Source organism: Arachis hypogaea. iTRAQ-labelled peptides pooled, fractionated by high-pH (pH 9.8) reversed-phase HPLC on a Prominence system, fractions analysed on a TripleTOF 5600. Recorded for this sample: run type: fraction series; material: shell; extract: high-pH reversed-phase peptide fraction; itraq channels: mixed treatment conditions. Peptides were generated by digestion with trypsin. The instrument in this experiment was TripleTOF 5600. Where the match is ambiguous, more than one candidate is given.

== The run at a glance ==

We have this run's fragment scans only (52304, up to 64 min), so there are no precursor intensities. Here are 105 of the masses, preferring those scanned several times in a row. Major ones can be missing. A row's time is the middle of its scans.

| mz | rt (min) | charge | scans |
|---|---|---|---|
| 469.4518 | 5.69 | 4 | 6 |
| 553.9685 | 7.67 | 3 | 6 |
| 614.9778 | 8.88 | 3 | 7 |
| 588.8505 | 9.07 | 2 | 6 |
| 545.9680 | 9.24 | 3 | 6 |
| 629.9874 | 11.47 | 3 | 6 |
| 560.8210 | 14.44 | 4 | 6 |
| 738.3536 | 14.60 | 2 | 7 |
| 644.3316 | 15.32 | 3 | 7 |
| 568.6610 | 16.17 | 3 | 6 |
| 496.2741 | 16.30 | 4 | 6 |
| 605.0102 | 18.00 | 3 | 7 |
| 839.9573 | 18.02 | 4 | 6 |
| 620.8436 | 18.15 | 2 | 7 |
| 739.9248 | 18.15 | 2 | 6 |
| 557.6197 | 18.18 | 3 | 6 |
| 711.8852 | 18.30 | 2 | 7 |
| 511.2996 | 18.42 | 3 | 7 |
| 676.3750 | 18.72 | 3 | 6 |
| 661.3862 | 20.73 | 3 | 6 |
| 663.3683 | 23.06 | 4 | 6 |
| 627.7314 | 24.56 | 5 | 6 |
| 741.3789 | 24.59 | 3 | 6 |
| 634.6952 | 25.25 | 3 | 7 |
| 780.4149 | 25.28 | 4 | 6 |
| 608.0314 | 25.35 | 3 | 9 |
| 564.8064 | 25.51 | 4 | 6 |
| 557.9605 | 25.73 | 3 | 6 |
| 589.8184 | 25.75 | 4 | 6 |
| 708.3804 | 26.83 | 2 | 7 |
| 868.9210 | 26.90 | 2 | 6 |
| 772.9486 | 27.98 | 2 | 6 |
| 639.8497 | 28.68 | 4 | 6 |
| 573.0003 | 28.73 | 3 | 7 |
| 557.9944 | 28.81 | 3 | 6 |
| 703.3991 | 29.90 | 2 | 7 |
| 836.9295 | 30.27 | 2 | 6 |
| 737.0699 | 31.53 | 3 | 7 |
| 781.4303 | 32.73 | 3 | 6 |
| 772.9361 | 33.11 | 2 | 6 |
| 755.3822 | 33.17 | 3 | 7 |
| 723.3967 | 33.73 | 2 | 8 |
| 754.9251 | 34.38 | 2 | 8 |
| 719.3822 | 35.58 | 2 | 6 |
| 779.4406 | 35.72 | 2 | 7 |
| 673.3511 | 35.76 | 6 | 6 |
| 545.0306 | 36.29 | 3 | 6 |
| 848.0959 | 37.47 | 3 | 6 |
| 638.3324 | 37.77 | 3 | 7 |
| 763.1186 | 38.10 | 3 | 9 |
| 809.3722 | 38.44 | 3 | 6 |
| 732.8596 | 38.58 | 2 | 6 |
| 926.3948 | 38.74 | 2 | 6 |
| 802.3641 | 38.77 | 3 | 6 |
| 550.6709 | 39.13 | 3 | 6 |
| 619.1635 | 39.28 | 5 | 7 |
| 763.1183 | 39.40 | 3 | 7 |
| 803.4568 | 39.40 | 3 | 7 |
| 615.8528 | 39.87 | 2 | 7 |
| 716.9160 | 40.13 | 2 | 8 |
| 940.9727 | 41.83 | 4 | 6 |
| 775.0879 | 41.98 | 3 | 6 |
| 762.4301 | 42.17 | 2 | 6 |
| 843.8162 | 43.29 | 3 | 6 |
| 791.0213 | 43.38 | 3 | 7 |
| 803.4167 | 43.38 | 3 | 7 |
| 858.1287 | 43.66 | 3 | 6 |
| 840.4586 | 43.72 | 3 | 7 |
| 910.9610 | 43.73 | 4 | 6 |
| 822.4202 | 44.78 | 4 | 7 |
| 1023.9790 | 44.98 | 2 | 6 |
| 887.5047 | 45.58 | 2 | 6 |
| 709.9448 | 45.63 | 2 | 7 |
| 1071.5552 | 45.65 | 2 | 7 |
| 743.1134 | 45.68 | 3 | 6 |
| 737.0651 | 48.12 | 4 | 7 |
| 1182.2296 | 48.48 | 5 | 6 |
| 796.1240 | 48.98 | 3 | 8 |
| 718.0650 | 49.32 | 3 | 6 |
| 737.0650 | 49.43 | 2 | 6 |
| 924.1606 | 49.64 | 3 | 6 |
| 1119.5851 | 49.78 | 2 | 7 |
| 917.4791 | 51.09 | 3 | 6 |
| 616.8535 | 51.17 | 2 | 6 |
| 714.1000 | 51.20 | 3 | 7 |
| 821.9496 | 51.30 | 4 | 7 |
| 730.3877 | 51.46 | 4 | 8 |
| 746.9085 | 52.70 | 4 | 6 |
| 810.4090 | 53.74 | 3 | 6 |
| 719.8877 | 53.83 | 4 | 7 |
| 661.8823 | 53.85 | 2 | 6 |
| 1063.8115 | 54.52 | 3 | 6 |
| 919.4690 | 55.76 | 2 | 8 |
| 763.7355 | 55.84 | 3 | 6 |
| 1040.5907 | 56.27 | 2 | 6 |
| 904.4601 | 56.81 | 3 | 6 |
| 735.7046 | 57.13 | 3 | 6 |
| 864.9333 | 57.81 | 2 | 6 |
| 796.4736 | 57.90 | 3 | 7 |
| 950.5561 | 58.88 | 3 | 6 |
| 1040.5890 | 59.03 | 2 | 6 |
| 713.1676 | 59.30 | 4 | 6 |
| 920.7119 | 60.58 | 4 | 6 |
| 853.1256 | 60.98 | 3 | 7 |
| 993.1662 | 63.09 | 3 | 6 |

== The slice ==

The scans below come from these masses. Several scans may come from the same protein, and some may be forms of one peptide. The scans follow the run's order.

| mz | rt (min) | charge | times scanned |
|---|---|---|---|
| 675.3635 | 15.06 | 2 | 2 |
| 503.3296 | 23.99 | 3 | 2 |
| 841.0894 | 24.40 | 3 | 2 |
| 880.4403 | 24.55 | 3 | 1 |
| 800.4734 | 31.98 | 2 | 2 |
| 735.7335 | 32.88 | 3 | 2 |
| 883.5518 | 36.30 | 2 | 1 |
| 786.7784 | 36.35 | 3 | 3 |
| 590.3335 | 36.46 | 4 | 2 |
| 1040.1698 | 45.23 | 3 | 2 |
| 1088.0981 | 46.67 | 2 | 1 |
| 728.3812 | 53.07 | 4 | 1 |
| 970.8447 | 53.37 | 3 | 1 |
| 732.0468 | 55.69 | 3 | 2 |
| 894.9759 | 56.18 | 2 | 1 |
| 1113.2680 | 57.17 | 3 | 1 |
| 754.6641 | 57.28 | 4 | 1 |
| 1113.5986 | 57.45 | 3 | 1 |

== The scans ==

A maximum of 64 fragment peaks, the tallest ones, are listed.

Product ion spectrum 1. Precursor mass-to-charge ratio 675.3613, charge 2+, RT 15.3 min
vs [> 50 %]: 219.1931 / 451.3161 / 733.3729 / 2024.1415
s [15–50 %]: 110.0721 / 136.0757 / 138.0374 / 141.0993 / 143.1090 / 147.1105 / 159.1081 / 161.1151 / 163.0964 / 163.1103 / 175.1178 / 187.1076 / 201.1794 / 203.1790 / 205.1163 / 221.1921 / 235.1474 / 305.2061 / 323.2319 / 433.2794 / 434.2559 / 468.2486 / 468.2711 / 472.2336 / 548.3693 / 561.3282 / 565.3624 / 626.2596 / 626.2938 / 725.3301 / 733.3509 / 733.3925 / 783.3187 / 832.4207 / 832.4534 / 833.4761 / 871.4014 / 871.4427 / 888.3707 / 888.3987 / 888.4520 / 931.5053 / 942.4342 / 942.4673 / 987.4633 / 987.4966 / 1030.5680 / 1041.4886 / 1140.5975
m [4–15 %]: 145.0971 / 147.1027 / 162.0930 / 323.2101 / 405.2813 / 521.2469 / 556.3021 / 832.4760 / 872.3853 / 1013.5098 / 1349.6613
Top candidate: [iTRAQ8plex]-QQGDVVVDSV
Posterior probability: 99%
Protein: MSP domain-containing protein (Ahy_A02g005812, A0A445E840)
Ion assignments: 187.1076 y2-H2O | 205.1163 y2 | 405.2813 a1 | 433.2794 b1 | 561.3282 b2 | 733.3729 b4 | 832.4534 b5 | 931.5053 b6 | 1030.5680 b7

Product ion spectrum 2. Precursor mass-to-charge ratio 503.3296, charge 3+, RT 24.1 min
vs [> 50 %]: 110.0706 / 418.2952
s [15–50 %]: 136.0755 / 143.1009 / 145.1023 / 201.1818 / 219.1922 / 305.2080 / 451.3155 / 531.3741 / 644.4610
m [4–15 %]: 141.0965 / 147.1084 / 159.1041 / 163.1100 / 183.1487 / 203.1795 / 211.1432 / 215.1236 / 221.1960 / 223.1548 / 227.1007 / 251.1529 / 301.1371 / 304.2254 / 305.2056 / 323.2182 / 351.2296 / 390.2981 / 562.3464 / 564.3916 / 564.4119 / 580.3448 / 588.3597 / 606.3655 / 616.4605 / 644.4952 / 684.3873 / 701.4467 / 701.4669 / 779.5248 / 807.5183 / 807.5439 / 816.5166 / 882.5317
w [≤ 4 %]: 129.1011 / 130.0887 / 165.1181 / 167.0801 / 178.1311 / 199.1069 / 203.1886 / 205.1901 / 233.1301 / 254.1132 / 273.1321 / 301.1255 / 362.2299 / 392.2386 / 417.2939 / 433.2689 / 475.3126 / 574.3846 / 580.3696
Top candidate: [iTRAQ8plex]-LLLYHLK[iTRAQ8plex]
Posterior probability: 50%
Competing matches: [iTRAQ8plex]-LIIYHLK[iTRAQ8plex] [50%]
These differ only by I and L, which have the same mass.
Protein: Calcium permeable stress-gated cation channel (Ahy_A01g000758, A0A445EL38)
Ion assignments, taking the likeliest candidate: 110.0706 H immonium | 136.0755 Y immonium | 273.1321 int(YH-CO) | 301.1255 int(YH) | 305.2080 tag ion | 351.2296 y3 2+ | 390.2981 a1 | 418.2952 b1 | 451.3155 y1 | 531.3741 b2 | 564.4119 y2 | 616.4605 a3 | 644.4610 b3 | 701.4669 y3 | 779.5248 a4 | 807.5183 b4

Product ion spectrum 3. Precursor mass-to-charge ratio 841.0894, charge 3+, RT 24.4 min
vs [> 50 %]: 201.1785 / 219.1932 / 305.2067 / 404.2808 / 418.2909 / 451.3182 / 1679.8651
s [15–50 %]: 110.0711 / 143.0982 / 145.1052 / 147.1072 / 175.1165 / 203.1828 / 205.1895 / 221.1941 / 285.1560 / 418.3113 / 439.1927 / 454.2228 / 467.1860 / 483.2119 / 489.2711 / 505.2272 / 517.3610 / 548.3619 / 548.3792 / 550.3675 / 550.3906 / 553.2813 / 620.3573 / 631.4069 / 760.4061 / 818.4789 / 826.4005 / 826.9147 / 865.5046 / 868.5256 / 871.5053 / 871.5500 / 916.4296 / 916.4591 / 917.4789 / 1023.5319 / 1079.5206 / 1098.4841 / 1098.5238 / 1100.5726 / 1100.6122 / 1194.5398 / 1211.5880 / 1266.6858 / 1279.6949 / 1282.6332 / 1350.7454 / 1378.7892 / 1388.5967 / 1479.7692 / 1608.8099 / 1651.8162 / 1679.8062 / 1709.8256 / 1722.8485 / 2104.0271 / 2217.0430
Top candidate: [iTRAQ8plex]-LPELNVYGHDYPTNDGSAVR
Posterior probability: 90%
Protein: UDP-glucose 4-epimerase (Ahy_A03g012521, A0A445DTQ4)
Ion assignments: 110.0711 H immonium | 175.1165 y1 | 305.2067 tag ion | 418.2909 b1 | 489.2711 y5 | 871.5053 b5 | 916.4296 y9 | 1388.5967 y13

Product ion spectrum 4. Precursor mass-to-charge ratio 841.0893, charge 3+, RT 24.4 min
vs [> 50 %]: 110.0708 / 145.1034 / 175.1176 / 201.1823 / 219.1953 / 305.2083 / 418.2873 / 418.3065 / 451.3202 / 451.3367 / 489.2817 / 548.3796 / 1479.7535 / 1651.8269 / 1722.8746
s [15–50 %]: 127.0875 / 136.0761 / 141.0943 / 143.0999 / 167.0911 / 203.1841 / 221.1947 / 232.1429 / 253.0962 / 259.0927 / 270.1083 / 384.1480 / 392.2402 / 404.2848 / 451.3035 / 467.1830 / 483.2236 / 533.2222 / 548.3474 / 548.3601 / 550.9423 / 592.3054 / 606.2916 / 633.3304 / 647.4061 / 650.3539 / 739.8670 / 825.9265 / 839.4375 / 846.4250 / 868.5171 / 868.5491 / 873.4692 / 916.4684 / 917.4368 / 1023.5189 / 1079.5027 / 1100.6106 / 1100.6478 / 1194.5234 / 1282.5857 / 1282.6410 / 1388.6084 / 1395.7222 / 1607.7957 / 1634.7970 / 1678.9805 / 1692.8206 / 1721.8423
Top candidate: [iTRAQ8plex]-LPELNVYGHDYPTNDGSAVR
Posterior probability: 90%
Protein: UDP-glucose 4-epimerase (Ahy_A03g012521, A0A445DTQ4)
Ion assignments: 110.0708 H immonium | 136.0761 Y immonium | 175.1176 y1 | 305.2083 tag ion | 1079.5027 y10 | 1194.5234 y11 | 1388.6084 y13

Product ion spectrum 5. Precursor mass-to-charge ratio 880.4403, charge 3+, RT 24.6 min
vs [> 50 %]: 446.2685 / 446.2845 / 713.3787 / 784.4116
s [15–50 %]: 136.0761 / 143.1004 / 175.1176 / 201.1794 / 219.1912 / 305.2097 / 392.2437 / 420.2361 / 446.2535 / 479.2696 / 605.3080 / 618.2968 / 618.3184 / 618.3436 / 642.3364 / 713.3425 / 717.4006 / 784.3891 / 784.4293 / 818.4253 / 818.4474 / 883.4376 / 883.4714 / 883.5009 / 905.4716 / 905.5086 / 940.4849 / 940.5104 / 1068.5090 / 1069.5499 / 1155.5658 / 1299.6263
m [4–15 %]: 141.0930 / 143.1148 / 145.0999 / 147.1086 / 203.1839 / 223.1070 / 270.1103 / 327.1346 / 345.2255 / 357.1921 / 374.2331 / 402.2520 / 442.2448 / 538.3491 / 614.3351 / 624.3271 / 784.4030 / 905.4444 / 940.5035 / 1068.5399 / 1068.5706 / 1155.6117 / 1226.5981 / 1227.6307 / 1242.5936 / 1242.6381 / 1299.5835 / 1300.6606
Top candidate: [iTRAQ8plex]-SSYAAVGETGLGSSYSTVGDTGLR
Posterior probability: 99%
Protein: K Homology domain-containing protein (Ahy_B04g070558, A0A444ZHP8)
Ion assignments: 136.0761 Y immonium | 175.1176 y1 | 345.2255 y3 | 392.2437 b1 | 446.2685 y4 | 479.2696 b2 | 614.3351 a3 | 618.3184 y6 | 624.3271 b3-H2O | 642.3364 b3 | 713.3787 b4 | 717.4006 y7 | 784.4116 b5 | 818.4474 y8 | 883.4714 b6 | 905.4716 y9 | 940.5035 b7 | 1068.5399 y10 | 1069.5499 b8 | 1155.5658 y11 | 1227.6307 b10 | 1242.5936 y12 | 1299.6263 y13

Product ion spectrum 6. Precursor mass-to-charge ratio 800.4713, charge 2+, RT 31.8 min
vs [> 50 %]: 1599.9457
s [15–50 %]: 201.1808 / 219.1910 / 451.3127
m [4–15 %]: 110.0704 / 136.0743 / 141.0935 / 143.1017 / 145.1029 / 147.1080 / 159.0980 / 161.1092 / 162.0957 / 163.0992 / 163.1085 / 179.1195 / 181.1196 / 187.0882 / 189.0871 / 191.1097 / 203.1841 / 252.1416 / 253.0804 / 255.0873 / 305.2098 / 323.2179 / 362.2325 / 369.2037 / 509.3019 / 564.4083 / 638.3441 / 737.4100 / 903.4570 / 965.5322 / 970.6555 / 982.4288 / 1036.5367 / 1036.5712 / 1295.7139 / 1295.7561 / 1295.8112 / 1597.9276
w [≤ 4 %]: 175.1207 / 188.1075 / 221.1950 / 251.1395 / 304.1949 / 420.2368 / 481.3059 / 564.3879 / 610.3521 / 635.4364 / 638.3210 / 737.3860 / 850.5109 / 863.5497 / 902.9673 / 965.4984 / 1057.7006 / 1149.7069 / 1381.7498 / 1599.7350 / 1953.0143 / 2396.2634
Top candidate: [iTRAQ8plex]-GFEVIDAIK[iTRAQ8plex]
Posterior probability: 90%
Protein: Peroxidase (Ahy_A10g048712, A0A445B5N9)
Ion assignments: 305.2098 tag ion | 362.2325 b1 | 451.3127 y1 | 481.3059 a2 | 509.3019 b2 | 564.4083 y2 | 610.3521 a3 | 635.4364 y3 | 638.3441 b3 | 737.4100 b4 | 850.5109 b5 | 863.5497 y5 | 965.5322 b6 | 1036.5712 b7 | 1599.9457 precursor

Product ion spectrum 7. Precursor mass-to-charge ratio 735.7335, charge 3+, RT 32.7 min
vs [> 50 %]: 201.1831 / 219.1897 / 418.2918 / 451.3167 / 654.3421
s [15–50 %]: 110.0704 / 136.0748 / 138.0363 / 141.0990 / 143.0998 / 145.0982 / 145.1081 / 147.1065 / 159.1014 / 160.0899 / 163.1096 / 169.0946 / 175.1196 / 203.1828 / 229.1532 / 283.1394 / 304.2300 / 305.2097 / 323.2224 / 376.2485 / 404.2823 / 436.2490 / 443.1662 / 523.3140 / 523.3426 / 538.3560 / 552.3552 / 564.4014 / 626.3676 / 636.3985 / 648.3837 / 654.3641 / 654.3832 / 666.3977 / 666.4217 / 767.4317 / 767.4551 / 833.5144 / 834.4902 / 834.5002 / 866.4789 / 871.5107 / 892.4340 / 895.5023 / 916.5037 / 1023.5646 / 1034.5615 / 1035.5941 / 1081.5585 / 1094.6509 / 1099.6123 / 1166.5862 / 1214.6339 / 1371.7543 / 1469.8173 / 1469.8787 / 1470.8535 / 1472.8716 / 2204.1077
Top candidate: [iTRAQ8plex]-AFMLQQFSNPANTK[iTRAQ8plex]
Posterior probability: 99%
Protein: Cysteine synthase (Ahy_B04g072149, A0A444ZMJ6)
Ion assignments: 283.1394 int(NPA) | 305.2097 tag ion | 376.2485 b1 | 451.3167 y1 | 523.3140 b2 | 552.3552 y2 | 626.3676 a3 | 654.3641 b3 | 666.3977 y3 | 767.4317 b4 | 834.5002 y5 | 895.5023 b5 | 1023.5646 b6 | 1035.5941 y7

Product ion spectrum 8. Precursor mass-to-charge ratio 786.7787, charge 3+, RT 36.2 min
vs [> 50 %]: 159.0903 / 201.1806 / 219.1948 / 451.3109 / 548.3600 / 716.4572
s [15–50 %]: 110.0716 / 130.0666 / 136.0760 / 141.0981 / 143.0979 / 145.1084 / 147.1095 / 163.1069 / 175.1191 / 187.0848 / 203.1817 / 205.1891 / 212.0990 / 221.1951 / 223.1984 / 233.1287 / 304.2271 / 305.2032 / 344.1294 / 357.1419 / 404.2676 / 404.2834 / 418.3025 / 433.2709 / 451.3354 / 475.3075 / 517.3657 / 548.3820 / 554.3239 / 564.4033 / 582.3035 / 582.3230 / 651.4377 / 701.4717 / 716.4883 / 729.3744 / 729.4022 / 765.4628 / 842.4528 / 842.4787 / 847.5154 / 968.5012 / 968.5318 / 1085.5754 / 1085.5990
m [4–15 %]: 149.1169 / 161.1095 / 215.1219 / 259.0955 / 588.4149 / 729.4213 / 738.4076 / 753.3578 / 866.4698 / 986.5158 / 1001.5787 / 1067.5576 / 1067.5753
Top candidate: [iTRAQ8plex]-NYFIGSVLSGGGSVPAPK[iTRAQ8plex]
Posterior probability: 90%
Protein: beta-glucosidase (Ahy_B07g088346, A0A444YE88)
Ion assignments: 136.0760 Y immonium | 451.3109 y1 | 548.3600 y2 | 554.3239 a2 | 582.3230 b2 | 716.4572 y4 | 729.3744 b3 | 842.4787 b4 | 968.5012 b6-H2O | 986.5158 b6 | 1067.5753 b7-H2O | 1085.5990 b7

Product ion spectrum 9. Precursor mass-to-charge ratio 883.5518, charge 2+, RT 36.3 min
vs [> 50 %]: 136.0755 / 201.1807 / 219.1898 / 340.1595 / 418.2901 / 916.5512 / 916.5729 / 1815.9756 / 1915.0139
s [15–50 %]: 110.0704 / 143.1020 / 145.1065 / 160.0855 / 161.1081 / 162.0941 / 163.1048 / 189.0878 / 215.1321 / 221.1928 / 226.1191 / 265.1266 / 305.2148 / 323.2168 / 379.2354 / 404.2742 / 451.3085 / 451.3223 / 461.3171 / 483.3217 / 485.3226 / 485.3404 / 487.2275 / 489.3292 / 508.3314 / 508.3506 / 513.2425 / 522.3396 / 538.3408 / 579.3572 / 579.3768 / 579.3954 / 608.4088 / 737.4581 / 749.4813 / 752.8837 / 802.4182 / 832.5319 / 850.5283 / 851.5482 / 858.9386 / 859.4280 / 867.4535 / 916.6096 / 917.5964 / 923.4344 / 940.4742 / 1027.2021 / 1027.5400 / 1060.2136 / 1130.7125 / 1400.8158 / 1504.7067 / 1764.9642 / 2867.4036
Top candidate: [iTRAQ8plex]-IAFTIPPLASK[iTRAQ8plex]
Posterior probability: 99%
Protein: 4-coumarate--CoA ligase-like (Ahy_A02g010053, A0A445EJ09)
Ion assignments: 418.2901 b1 | 451.3223 y1 | 489.3292 b2 | 538.3408 y2 | 608.4088 a3 | 737.4581 b4 | 832.5319 b5-H2O | 850.5283 b5 | 916.5729 y6 | 1130.7125 y8

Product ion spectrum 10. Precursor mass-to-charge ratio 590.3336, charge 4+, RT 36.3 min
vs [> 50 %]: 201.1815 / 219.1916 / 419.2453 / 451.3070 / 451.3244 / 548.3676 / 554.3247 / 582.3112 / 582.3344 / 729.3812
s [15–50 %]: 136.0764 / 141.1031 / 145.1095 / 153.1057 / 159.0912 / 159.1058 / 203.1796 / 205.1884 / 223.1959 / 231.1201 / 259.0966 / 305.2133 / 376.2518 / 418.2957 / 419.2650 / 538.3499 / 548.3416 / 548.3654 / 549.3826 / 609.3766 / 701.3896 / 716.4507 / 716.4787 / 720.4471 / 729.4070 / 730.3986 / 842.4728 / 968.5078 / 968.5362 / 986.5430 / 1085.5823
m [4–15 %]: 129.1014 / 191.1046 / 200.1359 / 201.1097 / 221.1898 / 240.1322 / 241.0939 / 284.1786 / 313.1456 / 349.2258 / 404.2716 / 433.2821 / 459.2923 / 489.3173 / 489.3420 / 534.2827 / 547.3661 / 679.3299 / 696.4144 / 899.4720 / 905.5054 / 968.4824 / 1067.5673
The same neutral mass as scan 8, at another charge and at about the same time. Shared peaks include that scan's b2, b3, b4, b7, y2 and y4.
Top candidate: [iTRAQ8plex]-NYFIGSVLSGGGSVPAPK[iTRAQ8plex]
Posterior probability: 90%
Protein: beta-glucosidase (Ahy_B07g088346, A0A444YE88)
Ion assignments: 136.0764 Y immonium | 419.2453 b1 | 451.3244 y1 | 548.3676 y2 | 554.3247 a2 | 582.3112 b2 | 701.3896 a3 | 716.4507 y4 | 729.3812 b3 | 842.4728 b4 | 899.4720 b5 | 968.5078 b6-H2O | 986.5430 b6 | 1067.5673 b7-H2O | 1085.5823 b7

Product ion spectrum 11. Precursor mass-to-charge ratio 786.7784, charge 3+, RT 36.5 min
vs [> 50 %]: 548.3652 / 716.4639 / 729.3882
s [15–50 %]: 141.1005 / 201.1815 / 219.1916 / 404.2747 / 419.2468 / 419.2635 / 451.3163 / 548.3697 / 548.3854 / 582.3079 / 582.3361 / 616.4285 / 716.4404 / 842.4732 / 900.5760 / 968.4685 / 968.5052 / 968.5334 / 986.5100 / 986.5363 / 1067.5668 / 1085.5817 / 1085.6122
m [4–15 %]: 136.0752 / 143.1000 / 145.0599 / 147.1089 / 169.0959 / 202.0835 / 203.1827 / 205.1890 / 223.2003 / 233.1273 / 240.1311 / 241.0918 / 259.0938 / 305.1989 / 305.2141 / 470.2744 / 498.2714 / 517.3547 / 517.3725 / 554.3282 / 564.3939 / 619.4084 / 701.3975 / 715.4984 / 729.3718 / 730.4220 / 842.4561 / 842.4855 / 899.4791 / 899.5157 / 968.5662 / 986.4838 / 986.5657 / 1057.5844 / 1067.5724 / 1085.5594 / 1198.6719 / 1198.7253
Same precursor as scan 8 and at about the same time. Shared peaks include scan 8's b3, b4, b6, b7, y1, y2 and y4.
Top candidate: [iTRAQ8plex]-NYFIGSVLSGGGSVPAPK[iTRAQ8plex]
Posterior probability: 99%
Protein: beta-glucosidase (Ahy_B07g088346, A0A444YE88)
Ion assignments: 136.0752 Y immonium | 202.0835 int(SGG) | 305.2141 tag ion | 419.2635 b1 | 451.3163 y1 | 548.3697 y2 | 554.3282 a2 | 582.3079 b2 | 619.4084 y3 | 701.3975 a3 | 716.4639 y4 | 729.3882 b3 | 730.4220 y13 2+ | 842.4732 b4 | 899.4791 b5 | 968.5052 b6-H2O | 986.5363 b6 | 1067.5724 b7-H2O | 1085.5817 b7 | 1198.6719 b8

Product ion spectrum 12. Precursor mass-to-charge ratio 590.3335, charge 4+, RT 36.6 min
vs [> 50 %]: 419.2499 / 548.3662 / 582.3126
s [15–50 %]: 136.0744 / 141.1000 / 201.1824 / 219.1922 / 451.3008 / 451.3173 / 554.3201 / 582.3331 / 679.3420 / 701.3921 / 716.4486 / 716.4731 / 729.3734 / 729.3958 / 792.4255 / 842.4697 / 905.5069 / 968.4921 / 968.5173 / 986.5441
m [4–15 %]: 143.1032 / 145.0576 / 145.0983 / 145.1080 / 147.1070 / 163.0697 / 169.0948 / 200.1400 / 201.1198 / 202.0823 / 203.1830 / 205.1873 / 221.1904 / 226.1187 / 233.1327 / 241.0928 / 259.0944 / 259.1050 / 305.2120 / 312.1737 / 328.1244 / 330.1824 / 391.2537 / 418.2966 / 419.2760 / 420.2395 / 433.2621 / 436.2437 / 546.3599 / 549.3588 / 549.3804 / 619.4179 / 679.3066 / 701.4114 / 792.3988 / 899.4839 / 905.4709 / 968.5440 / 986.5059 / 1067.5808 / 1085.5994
Same precursor as scan 10 and at about the same time. Shared peaks include that scan's b2, b3, b4, b5, b7, y1, y2 and y4.
Top candidate: [iTRAQ8plex]-NYFIGSVLSGGGSVPAPK[iTRAQ8plex]
Posterior probability: 99%
Protein: beta-glucosidase (Ahy_B07g088346, A0A444YE88)
Ion assignments: 136.0744 Y immonium | 141.1000 int(PA-CO) | 169.0948 int(PA) | 201.1198 int(LS) | 202.0823 int(SGG) | 305.2120 tag ion | 391.2537 a1 | 419.2499 b1 | 451.3173 y1 | 548.3662 y2 | 554.3201 a2 | 582.3126 b2 | 619.4179 y3 | 701.3921 a3 | 716.4486 y4 | 729.3958 b3 | 842.4697 b4 | 899.4839 b5 | 968.5173 b6-H2O | 986.5059 b6 | 1067.5808 b7-H2O | 1085.5994 b7

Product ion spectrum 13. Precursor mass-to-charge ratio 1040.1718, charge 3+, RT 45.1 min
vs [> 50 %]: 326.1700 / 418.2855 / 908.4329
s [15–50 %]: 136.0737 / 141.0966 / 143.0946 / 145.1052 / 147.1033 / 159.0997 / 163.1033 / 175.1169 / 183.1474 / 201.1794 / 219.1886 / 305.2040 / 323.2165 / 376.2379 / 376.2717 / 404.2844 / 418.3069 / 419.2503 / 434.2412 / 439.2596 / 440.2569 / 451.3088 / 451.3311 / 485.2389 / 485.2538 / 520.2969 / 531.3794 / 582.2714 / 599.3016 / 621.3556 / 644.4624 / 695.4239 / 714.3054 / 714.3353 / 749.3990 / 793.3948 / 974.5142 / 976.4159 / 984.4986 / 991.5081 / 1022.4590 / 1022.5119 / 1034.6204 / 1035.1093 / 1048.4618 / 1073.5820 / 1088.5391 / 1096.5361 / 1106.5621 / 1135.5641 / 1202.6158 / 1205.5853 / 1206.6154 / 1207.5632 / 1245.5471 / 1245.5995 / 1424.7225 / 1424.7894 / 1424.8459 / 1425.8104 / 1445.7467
Top candidate: [iTRAQ8plex]-ASGTGDN[Deamidated]NLAPLDLQTPTAFDN[Deamidated]NYFR
Posterior probability: 75%
Competing matches: [iTRAQ8plex]-ASGTGDN[Deamidated]NLAPLDLQTPTAFDNN[Deamidated]YFR [10%]
The doubt is over which residue is modified.
Protein: Peroxidase (Ahy_A10g048712, A0A445B5N9)
Ion assignments, taking the likeliest candidate: 136.0737 Y immonium | 175.1169 y1 | 326.1700 int(PLD) | 485.2538 y3 | 520.2969 b3 | 582.2714 y4-NH3 | 599.3016 y4 | 621.3556 b4 | 793.3948 b6 | 908.4329 b7 | 976.4159 y7 | 1022.4590 b8 | 1135.5641 b9 | 1245.5471 y10

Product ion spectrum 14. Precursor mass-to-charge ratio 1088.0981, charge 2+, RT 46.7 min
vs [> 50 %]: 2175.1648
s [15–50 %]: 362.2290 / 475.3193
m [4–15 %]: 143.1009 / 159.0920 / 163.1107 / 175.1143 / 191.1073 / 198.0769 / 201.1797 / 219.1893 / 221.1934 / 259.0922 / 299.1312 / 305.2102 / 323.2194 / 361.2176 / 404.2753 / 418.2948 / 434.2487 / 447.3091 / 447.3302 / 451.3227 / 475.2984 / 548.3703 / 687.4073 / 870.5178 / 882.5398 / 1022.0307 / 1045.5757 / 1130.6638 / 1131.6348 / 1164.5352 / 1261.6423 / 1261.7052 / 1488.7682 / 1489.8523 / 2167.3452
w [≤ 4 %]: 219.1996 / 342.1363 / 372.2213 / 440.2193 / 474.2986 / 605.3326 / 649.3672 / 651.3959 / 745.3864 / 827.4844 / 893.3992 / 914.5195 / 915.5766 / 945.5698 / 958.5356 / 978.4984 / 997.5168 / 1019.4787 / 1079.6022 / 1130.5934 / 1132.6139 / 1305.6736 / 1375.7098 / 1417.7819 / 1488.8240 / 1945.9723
Top candidate: [iTRAQ8plex]-GIPN[Deamidated]NLMPYIQQVAVGR
Posterior probability: 60%
Protein: UDP-glucose 4-epimerase (Ahy_A03g012521, A0A445DTQ4), if the peptide is right
Ion assignments: 362.2290 b1 | 447.3302 a2 | 475.3193 b2 | 687.4073 b4 | 870.5178 y8 | 914.5195 b6 | 1045.5757 b7 | 1079.6022 precursor-NH3 2+ | 1305.6736 b9 | 1488.8240 y13

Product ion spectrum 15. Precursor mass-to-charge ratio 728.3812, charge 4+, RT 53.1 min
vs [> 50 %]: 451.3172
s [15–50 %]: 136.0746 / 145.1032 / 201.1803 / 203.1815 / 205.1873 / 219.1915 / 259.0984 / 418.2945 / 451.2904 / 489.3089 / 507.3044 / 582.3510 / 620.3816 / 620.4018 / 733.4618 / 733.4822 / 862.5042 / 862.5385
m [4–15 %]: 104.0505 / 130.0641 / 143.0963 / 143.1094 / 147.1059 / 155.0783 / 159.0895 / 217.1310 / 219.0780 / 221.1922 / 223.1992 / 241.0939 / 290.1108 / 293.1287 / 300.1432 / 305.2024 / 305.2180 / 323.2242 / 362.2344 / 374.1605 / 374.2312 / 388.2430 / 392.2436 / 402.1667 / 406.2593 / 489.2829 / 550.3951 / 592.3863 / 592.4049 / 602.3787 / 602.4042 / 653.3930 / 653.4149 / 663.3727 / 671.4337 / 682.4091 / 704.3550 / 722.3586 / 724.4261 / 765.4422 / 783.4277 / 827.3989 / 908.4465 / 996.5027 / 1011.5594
Top candidate: [iTRAQ8plex]-TTLIEPTSGNMGISMAFMAAMK[iTRAQ8plex]
Posterior probability: 90%
Protein: Cysteine synthase (Ahy_B04g072149, A0A444ZMJ6)
Ion assignments: 104.0505 M immonium | 406.2593 b1 | 451.3172 y1 | 507.3044 b2 | 582.3510 y2 | 592.4049 a3 | 602.3787 b3-H2O | 620.4018 b3 | 653.3930 y3 | 724.4261 y4 | 733.4822 b4 | 862.5042 b5

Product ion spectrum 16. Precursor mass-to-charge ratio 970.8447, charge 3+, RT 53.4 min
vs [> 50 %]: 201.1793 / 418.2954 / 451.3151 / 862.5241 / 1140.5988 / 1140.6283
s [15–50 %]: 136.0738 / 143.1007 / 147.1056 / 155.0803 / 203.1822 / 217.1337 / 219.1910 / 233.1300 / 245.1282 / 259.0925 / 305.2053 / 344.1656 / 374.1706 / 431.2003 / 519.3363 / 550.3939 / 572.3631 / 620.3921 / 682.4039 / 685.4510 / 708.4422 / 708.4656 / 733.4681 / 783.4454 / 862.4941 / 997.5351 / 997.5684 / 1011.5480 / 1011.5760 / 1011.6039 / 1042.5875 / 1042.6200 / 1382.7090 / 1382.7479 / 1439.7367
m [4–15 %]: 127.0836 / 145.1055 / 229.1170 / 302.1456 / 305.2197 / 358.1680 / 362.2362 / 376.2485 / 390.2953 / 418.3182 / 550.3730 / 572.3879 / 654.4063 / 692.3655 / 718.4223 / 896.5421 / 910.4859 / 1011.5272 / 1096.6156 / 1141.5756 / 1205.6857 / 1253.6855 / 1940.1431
Same neutral mass as scan 15, in a different charge state and at about the same time. Recurring here: that scan's b3, b4, b5 and y1.
Top candidate: [iTRAQ8plex]-TTLIEPTSGNMGISMAFMAAMK[iTRAQ8plex]
Posterior probability: 60%
Protein: Cysteine synthase (Ahy_B04g072149, A0A444ZMJ6), if the peptide is right
Ion assignments: 451.3151 y1 | 620.3921 b3 | 733.4681 b4 | 862.5241 b5 | 1042.6200 b7-H2O
Apparently also in the isolation window: [iTRAQ8plex]-LTYTLDEIEGPFEVSSDGTVK[iTRAQ8plex] (3+), giving 682.4039 b3 | 896.5421 b5 | 1096.6156 y8 | 1253.6855 b8

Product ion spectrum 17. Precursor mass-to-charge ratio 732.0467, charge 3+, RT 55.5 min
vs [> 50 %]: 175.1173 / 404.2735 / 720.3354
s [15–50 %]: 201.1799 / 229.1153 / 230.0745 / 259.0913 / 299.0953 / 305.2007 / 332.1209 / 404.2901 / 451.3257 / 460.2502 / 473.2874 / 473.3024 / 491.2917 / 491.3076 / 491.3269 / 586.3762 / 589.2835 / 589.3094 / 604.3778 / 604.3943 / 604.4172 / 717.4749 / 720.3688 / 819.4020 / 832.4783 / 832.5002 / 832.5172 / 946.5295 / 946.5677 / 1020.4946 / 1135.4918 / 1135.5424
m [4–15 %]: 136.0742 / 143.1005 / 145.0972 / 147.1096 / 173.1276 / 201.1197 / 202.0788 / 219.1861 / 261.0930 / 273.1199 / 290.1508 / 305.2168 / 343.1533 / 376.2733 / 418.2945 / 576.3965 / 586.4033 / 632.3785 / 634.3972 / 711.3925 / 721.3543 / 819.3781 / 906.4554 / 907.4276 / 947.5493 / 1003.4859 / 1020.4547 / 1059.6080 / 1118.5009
Top candidate: [iTRAQ8plex]-VSIIDNLDNSVMEAVDR
Posterior probability: 99%
Protein: UDP-glucose 4-epimerase (Ahy_A03g012521, A0A445DTQ4)
Ion assignments: 175.1173 y1 | 202.0788 int(NS) | 229.1153 int(ID) | 230.0745 int(DN) | 273.1199 y2-NH3 | 290.1508 y2 | 404.2735 b1 | 460.2502 y4 | 473.3024 b2-H2O | 491.3076 b2 | 576.3965 a3 | 586.3762 b3-H2O | 589.2835 y5 | 604.3943 b3 | 717.4749 b4 | 720.3354 y6 | 819.4020 y7 | 832.5002 b5 | 946.5677 b6 | 1020.4946 y9 | 1059.6080 b7 | 1135.4918 y10

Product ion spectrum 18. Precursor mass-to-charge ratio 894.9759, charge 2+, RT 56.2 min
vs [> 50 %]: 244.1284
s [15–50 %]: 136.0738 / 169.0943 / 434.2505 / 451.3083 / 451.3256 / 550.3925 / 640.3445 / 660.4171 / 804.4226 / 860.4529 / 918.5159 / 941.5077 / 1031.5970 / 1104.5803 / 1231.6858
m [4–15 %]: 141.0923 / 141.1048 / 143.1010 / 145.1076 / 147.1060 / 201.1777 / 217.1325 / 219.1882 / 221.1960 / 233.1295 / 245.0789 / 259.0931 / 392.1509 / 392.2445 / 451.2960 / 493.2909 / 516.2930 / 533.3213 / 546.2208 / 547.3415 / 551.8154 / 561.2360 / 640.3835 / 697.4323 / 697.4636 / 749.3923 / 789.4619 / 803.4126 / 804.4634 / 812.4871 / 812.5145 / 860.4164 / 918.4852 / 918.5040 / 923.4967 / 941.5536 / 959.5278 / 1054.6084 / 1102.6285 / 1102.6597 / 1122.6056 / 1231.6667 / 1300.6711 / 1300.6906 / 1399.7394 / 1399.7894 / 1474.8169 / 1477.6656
Top candidate: [iTRAQ8plex]-ELLEELAESVGAPAG
Posterior probability: 99%
Protein: Prokaryotic-type class I peptide chain release factors domain-containing protein (Ahy_B06g080516, A0A444YIB1)
Ion assignments: 244.1284 y3 | 434.2505 b1 | 547.3415 b2 | 660.4171 b3 | 789.4619 b4 | 918.5040 b5 | 1031.5970 b6 | 1102.6285 b7 | 1231.6667 b8 | 1300.6906 b9-H2O | 1399.7394 b10-H2O | 1474.8169 b11

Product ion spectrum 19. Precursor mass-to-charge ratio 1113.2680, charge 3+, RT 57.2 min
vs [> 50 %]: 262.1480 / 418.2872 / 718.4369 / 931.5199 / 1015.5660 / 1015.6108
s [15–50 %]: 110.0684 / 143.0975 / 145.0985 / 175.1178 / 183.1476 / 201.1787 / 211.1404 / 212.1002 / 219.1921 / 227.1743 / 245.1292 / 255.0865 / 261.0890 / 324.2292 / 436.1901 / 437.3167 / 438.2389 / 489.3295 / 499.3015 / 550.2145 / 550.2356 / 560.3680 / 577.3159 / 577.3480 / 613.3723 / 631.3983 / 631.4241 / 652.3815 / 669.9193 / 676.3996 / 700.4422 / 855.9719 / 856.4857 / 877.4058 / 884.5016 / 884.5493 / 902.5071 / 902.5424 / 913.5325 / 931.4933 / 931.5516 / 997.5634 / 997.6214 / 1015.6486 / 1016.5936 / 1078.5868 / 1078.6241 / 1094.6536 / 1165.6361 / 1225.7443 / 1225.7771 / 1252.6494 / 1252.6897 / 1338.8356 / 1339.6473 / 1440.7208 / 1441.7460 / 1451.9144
Top candidate: [iTRAQ8plex]-IAAASPSLPIILMEADTSSSFPSAVTTLSR
Posterior probability: 99%
Protein: 4-coumarate--CoA ligase-like (Ahy_A02g010053, A0A445EJ09)
Ion assignments: 175.1178 y1 | 227.1743 int(II) | 245.1292 y2-NH3 | 261.0890 int(ME) | 262.1480 y2 | 324.2292 int(LPI) | 489.3295 b2 | 560.3680 b3 | 631.3983 b4 | 676.3996 y6 | 700.4422 b5-H2O | 718.4369 b5 | 884.5016 b7-H2O | 902.5424 b7 | 931.5199 y9 | 1015.6108 b8 | 1078.5868 y10 | 1094.6536 b9-H2O | 1165.6361 y11 | 1225.7443 b10 | 1252.6494 y12 | 1338.8356 b11 | 1440.7208 y14 | 1451.9144 b12

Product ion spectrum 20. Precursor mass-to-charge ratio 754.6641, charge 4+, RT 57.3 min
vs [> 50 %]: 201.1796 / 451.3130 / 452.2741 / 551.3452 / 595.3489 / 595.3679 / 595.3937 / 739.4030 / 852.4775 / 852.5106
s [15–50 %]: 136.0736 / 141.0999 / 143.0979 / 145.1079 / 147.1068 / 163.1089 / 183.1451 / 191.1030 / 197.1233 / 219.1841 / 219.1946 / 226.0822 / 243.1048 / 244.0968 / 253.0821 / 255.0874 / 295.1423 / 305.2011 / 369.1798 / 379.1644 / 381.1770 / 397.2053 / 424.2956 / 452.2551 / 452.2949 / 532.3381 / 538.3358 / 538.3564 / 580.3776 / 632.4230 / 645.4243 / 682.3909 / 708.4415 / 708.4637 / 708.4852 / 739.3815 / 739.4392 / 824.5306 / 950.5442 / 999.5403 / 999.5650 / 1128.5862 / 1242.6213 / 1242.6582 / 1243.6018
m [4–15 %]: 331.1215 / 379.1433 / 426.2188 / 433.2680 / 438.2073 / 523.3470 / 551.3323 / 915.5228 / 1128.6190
Top candidate: [iTRAQ8plex]-FVMGLFENPLADQSLVNQLGSK[iTRAQ8plex]
Posterior probability: 99%
Protein: beta-glucosidase (Ahy_B07g088346, A0A444YE88)
Ion assignments: 397.2053 int(PLAD) | 451.3130 y1 | 452.2741 b1 | 523.3470 a2 | 538.3564 y2 | 551.3452 b2 | 595.3679 y3 | 682.3909 b3 | 708.4637 y4 | 739.4030 b4 | 852.5106 b5 | 950.5442 y6 | 999.5650 b6 | 1128.6190 b7 | 1242.6582 b8

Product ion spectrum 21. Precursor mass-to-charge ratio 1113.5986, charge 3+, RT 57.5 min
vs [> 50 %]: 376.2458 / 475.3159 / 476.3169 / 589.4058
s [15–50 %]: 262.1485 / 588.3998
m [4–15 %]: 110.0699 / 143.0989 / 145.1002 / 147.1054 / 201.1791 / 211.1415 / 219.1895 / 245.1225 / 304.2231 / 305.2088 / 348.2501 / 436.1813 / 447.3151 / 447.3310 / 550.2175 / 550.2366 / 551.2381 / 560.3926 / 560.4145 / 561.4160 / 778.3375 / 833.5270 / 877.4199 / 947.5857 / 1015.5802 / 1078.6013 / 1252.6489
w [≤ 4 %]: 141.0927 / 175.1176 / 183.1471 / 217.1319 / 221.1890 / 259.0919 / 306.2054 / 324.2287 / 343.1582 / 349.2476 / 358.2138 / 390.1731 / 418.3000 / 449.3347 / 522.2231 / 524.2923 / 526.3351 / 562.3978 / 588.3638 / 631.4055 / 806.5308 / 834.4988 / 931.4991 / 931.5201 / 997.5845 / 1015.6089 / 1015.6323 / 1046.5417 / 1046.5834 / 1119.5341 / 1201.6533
Top candidate: [iTRAQ8plex]-IAAASPSLPIILMEADTSSSFPSAVTTLSR with an M+1 precursor
Posterior probability: 70%
Protein: 4-coumarate--CoA ligase-like (Ahy_A02g010053, A0A445EJ09), if the peptide is right
Ion assignments: 175.1176 y1 | 245.1225 y2-NH3 | 262.1485 y2 | 358.2138 y3-NH3 | 418.3000 b1 | 631.4055 b4 | 931.5201 y9 | 997.5845 b8-H2O | 1015.6089 b8 | 1078.6013 y10 | 1252.6489 y12

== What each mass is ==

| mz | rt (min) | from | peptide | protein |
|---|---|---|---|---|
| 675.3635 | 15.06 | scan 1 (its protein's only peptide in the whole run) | [iTRAQ8plex]-QQGDVVVDSV | MSP domain-containing protein (A0A445E840) (rests on one peptide) |
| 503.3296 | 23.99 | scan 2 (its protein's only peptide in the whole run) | [iTRAQ8plex]-LLLYHLK[iTRAQ8plex] (I or L uncertain) | Calcium permeable stress-gated cation channel (A0A445EL38) (rests on one peptide) |
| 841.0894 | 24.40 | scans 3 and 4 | [iTRAQ8plex]-LPELNVYGHDYPTNDGSAVR | UDP-glucose 4-epimerase (A0A445DTQ4) |
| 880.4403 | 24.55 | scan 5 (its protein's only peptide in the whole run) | [iTRAQ8plex]-SSYAAVGETGLGSSYSTVGDTGLR | K Homology domain-containing protein (A0A444ZHP8) (rests on one peptide) |
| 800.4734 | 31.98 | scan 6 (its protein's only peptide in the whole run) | [iTRAQ8plex]-GFEVIDAIK[iTRAQ8plex] | Peroxidase (A0A445B5N9) (rests on one peptide) |
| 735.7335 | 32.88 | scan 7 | [iTRAQ8plex]-AFMLQQFSNPANTK[iTRAQ8plex] | Cysteine synthase (A0A444ZMJ6) |
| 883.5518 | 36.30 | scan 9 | [iTRAQ8plex]-IAFTIPPLASK[iTRAQ8plex] | 4-coumarate--CoA ligase-like (A0A445EJ09) |
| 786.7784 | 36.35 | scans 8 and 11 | [iTRAQ8plex]-NYFIGSVLSGGGSVPAPK[iTRAQ8plex] | beta-glucosidase (A0A444YE88) |
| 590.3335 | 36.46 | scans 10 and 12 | [iTRAQ8plex]-NYFIGSVLSGGGSVPAPK[iTRAQ8plex] | beta-glucosidase (A0A444YE88) |
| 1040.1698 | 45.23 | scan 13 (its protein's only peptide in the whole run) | [iTRAQ8plex]-ASGTGDN[Deamidated]NLAPLDLQTPTAFDN[Deamidated]NYFR (site uncertain) | Peroxidase (A0A445B5N9) (rests on one peptide) |
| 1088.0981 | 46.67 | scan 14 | [iTRAQ8plex]-GIPN[Deamidated]NLMPYIQQVAVGR (uncertain) | UDP-glucose 4-epimerase (A0A445DTQ4), if the peptide is right |
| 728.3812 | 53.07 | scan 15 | [iTRAQ8plex]-TTLIEPTSGNMGISMAFMAAMK[iTRAQ8plex] | Cysteine synthase (A0A444ZMJ6) |
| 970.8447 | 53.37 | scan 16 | [iTRAQ8plex]-TTLIEPTSGNMGISMAFMAAMK[iTRAQ8plex] (uncertain) | Cysteine synthase (A0A444ZMJ6), if the peptide is right |
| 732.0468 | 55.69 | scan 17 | [iTRAQ8plex]-VSIIDNLDNSVMEAVDR | UDP-glucose 4-epimerase (A0A445DTQ4) |
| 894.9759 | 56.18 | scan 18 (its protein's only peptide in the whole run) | [iTRAQ8plex]-ELLEELAESVGAPAG | Prokaryotic-type class I peptide chain release factors domain-containing protein (A0A444YIB1) (rests on one peptide) |
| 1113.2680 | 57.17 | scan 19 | [iTRAQ8plex]-IAAASPSLPIILMEADTSSSFPSAVTTLSR | 4-coumarate--CoA ligase-like (A0A445EJ09) |
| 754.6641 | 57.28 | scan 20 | [iTRAQ8plex]-FVMGLFENPLADQSLVNQLGSK[iTRAQ8plex] | beta-glucosidase (A0A444YE88) |
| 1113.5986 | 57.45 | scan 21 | [iTRAQ8plex]-IAAASPSLPIILMEADTSSSFPSAVTTLSR with an M+1 precursor (uncertain) | 4-coumarate--CoA ligase-like (A0A445EJ09), if the peptide is right |

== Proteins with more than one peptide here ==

- Scans 3, 4 and 17: 2 peptides of UDP-glucose 4-epimerase (Ahy_A03g012521, A0A445DTQ4). These scans cover residues 32-48 and 220-239 of its 350 residues. Scan 14 may belong here too.
- Scans 6 and 13: 2 peptides of Peroxidase (Ahy_A10g048712, A0A445B5N9). These scans cover residues 97-105 and 225-250 of its 317 residues.
- Scans 7 and 15: 2 peptides of Cysteine synthase (Ahy_B04g072149, A0A444ZMJ6). These scans cover residues 123-144 and 197-210 of its 383 residues. Scan 16 may belong here too.
- Scans 8, 10, 11, 12 and 20: 2 peptides of beta-glucosidase (Ahy_B07g088346, A0A444YE88). These scans cover residues 73-90 and 380-401 of its 630 residues.
- Scans 9 and 19: 2 peptides of 4-coumarate--CoA ligase-like (Ahy_A02g010053, A0A445EJ09). These scans cover residues 135-175 of its 547 residues. Scan 21 may belong here too.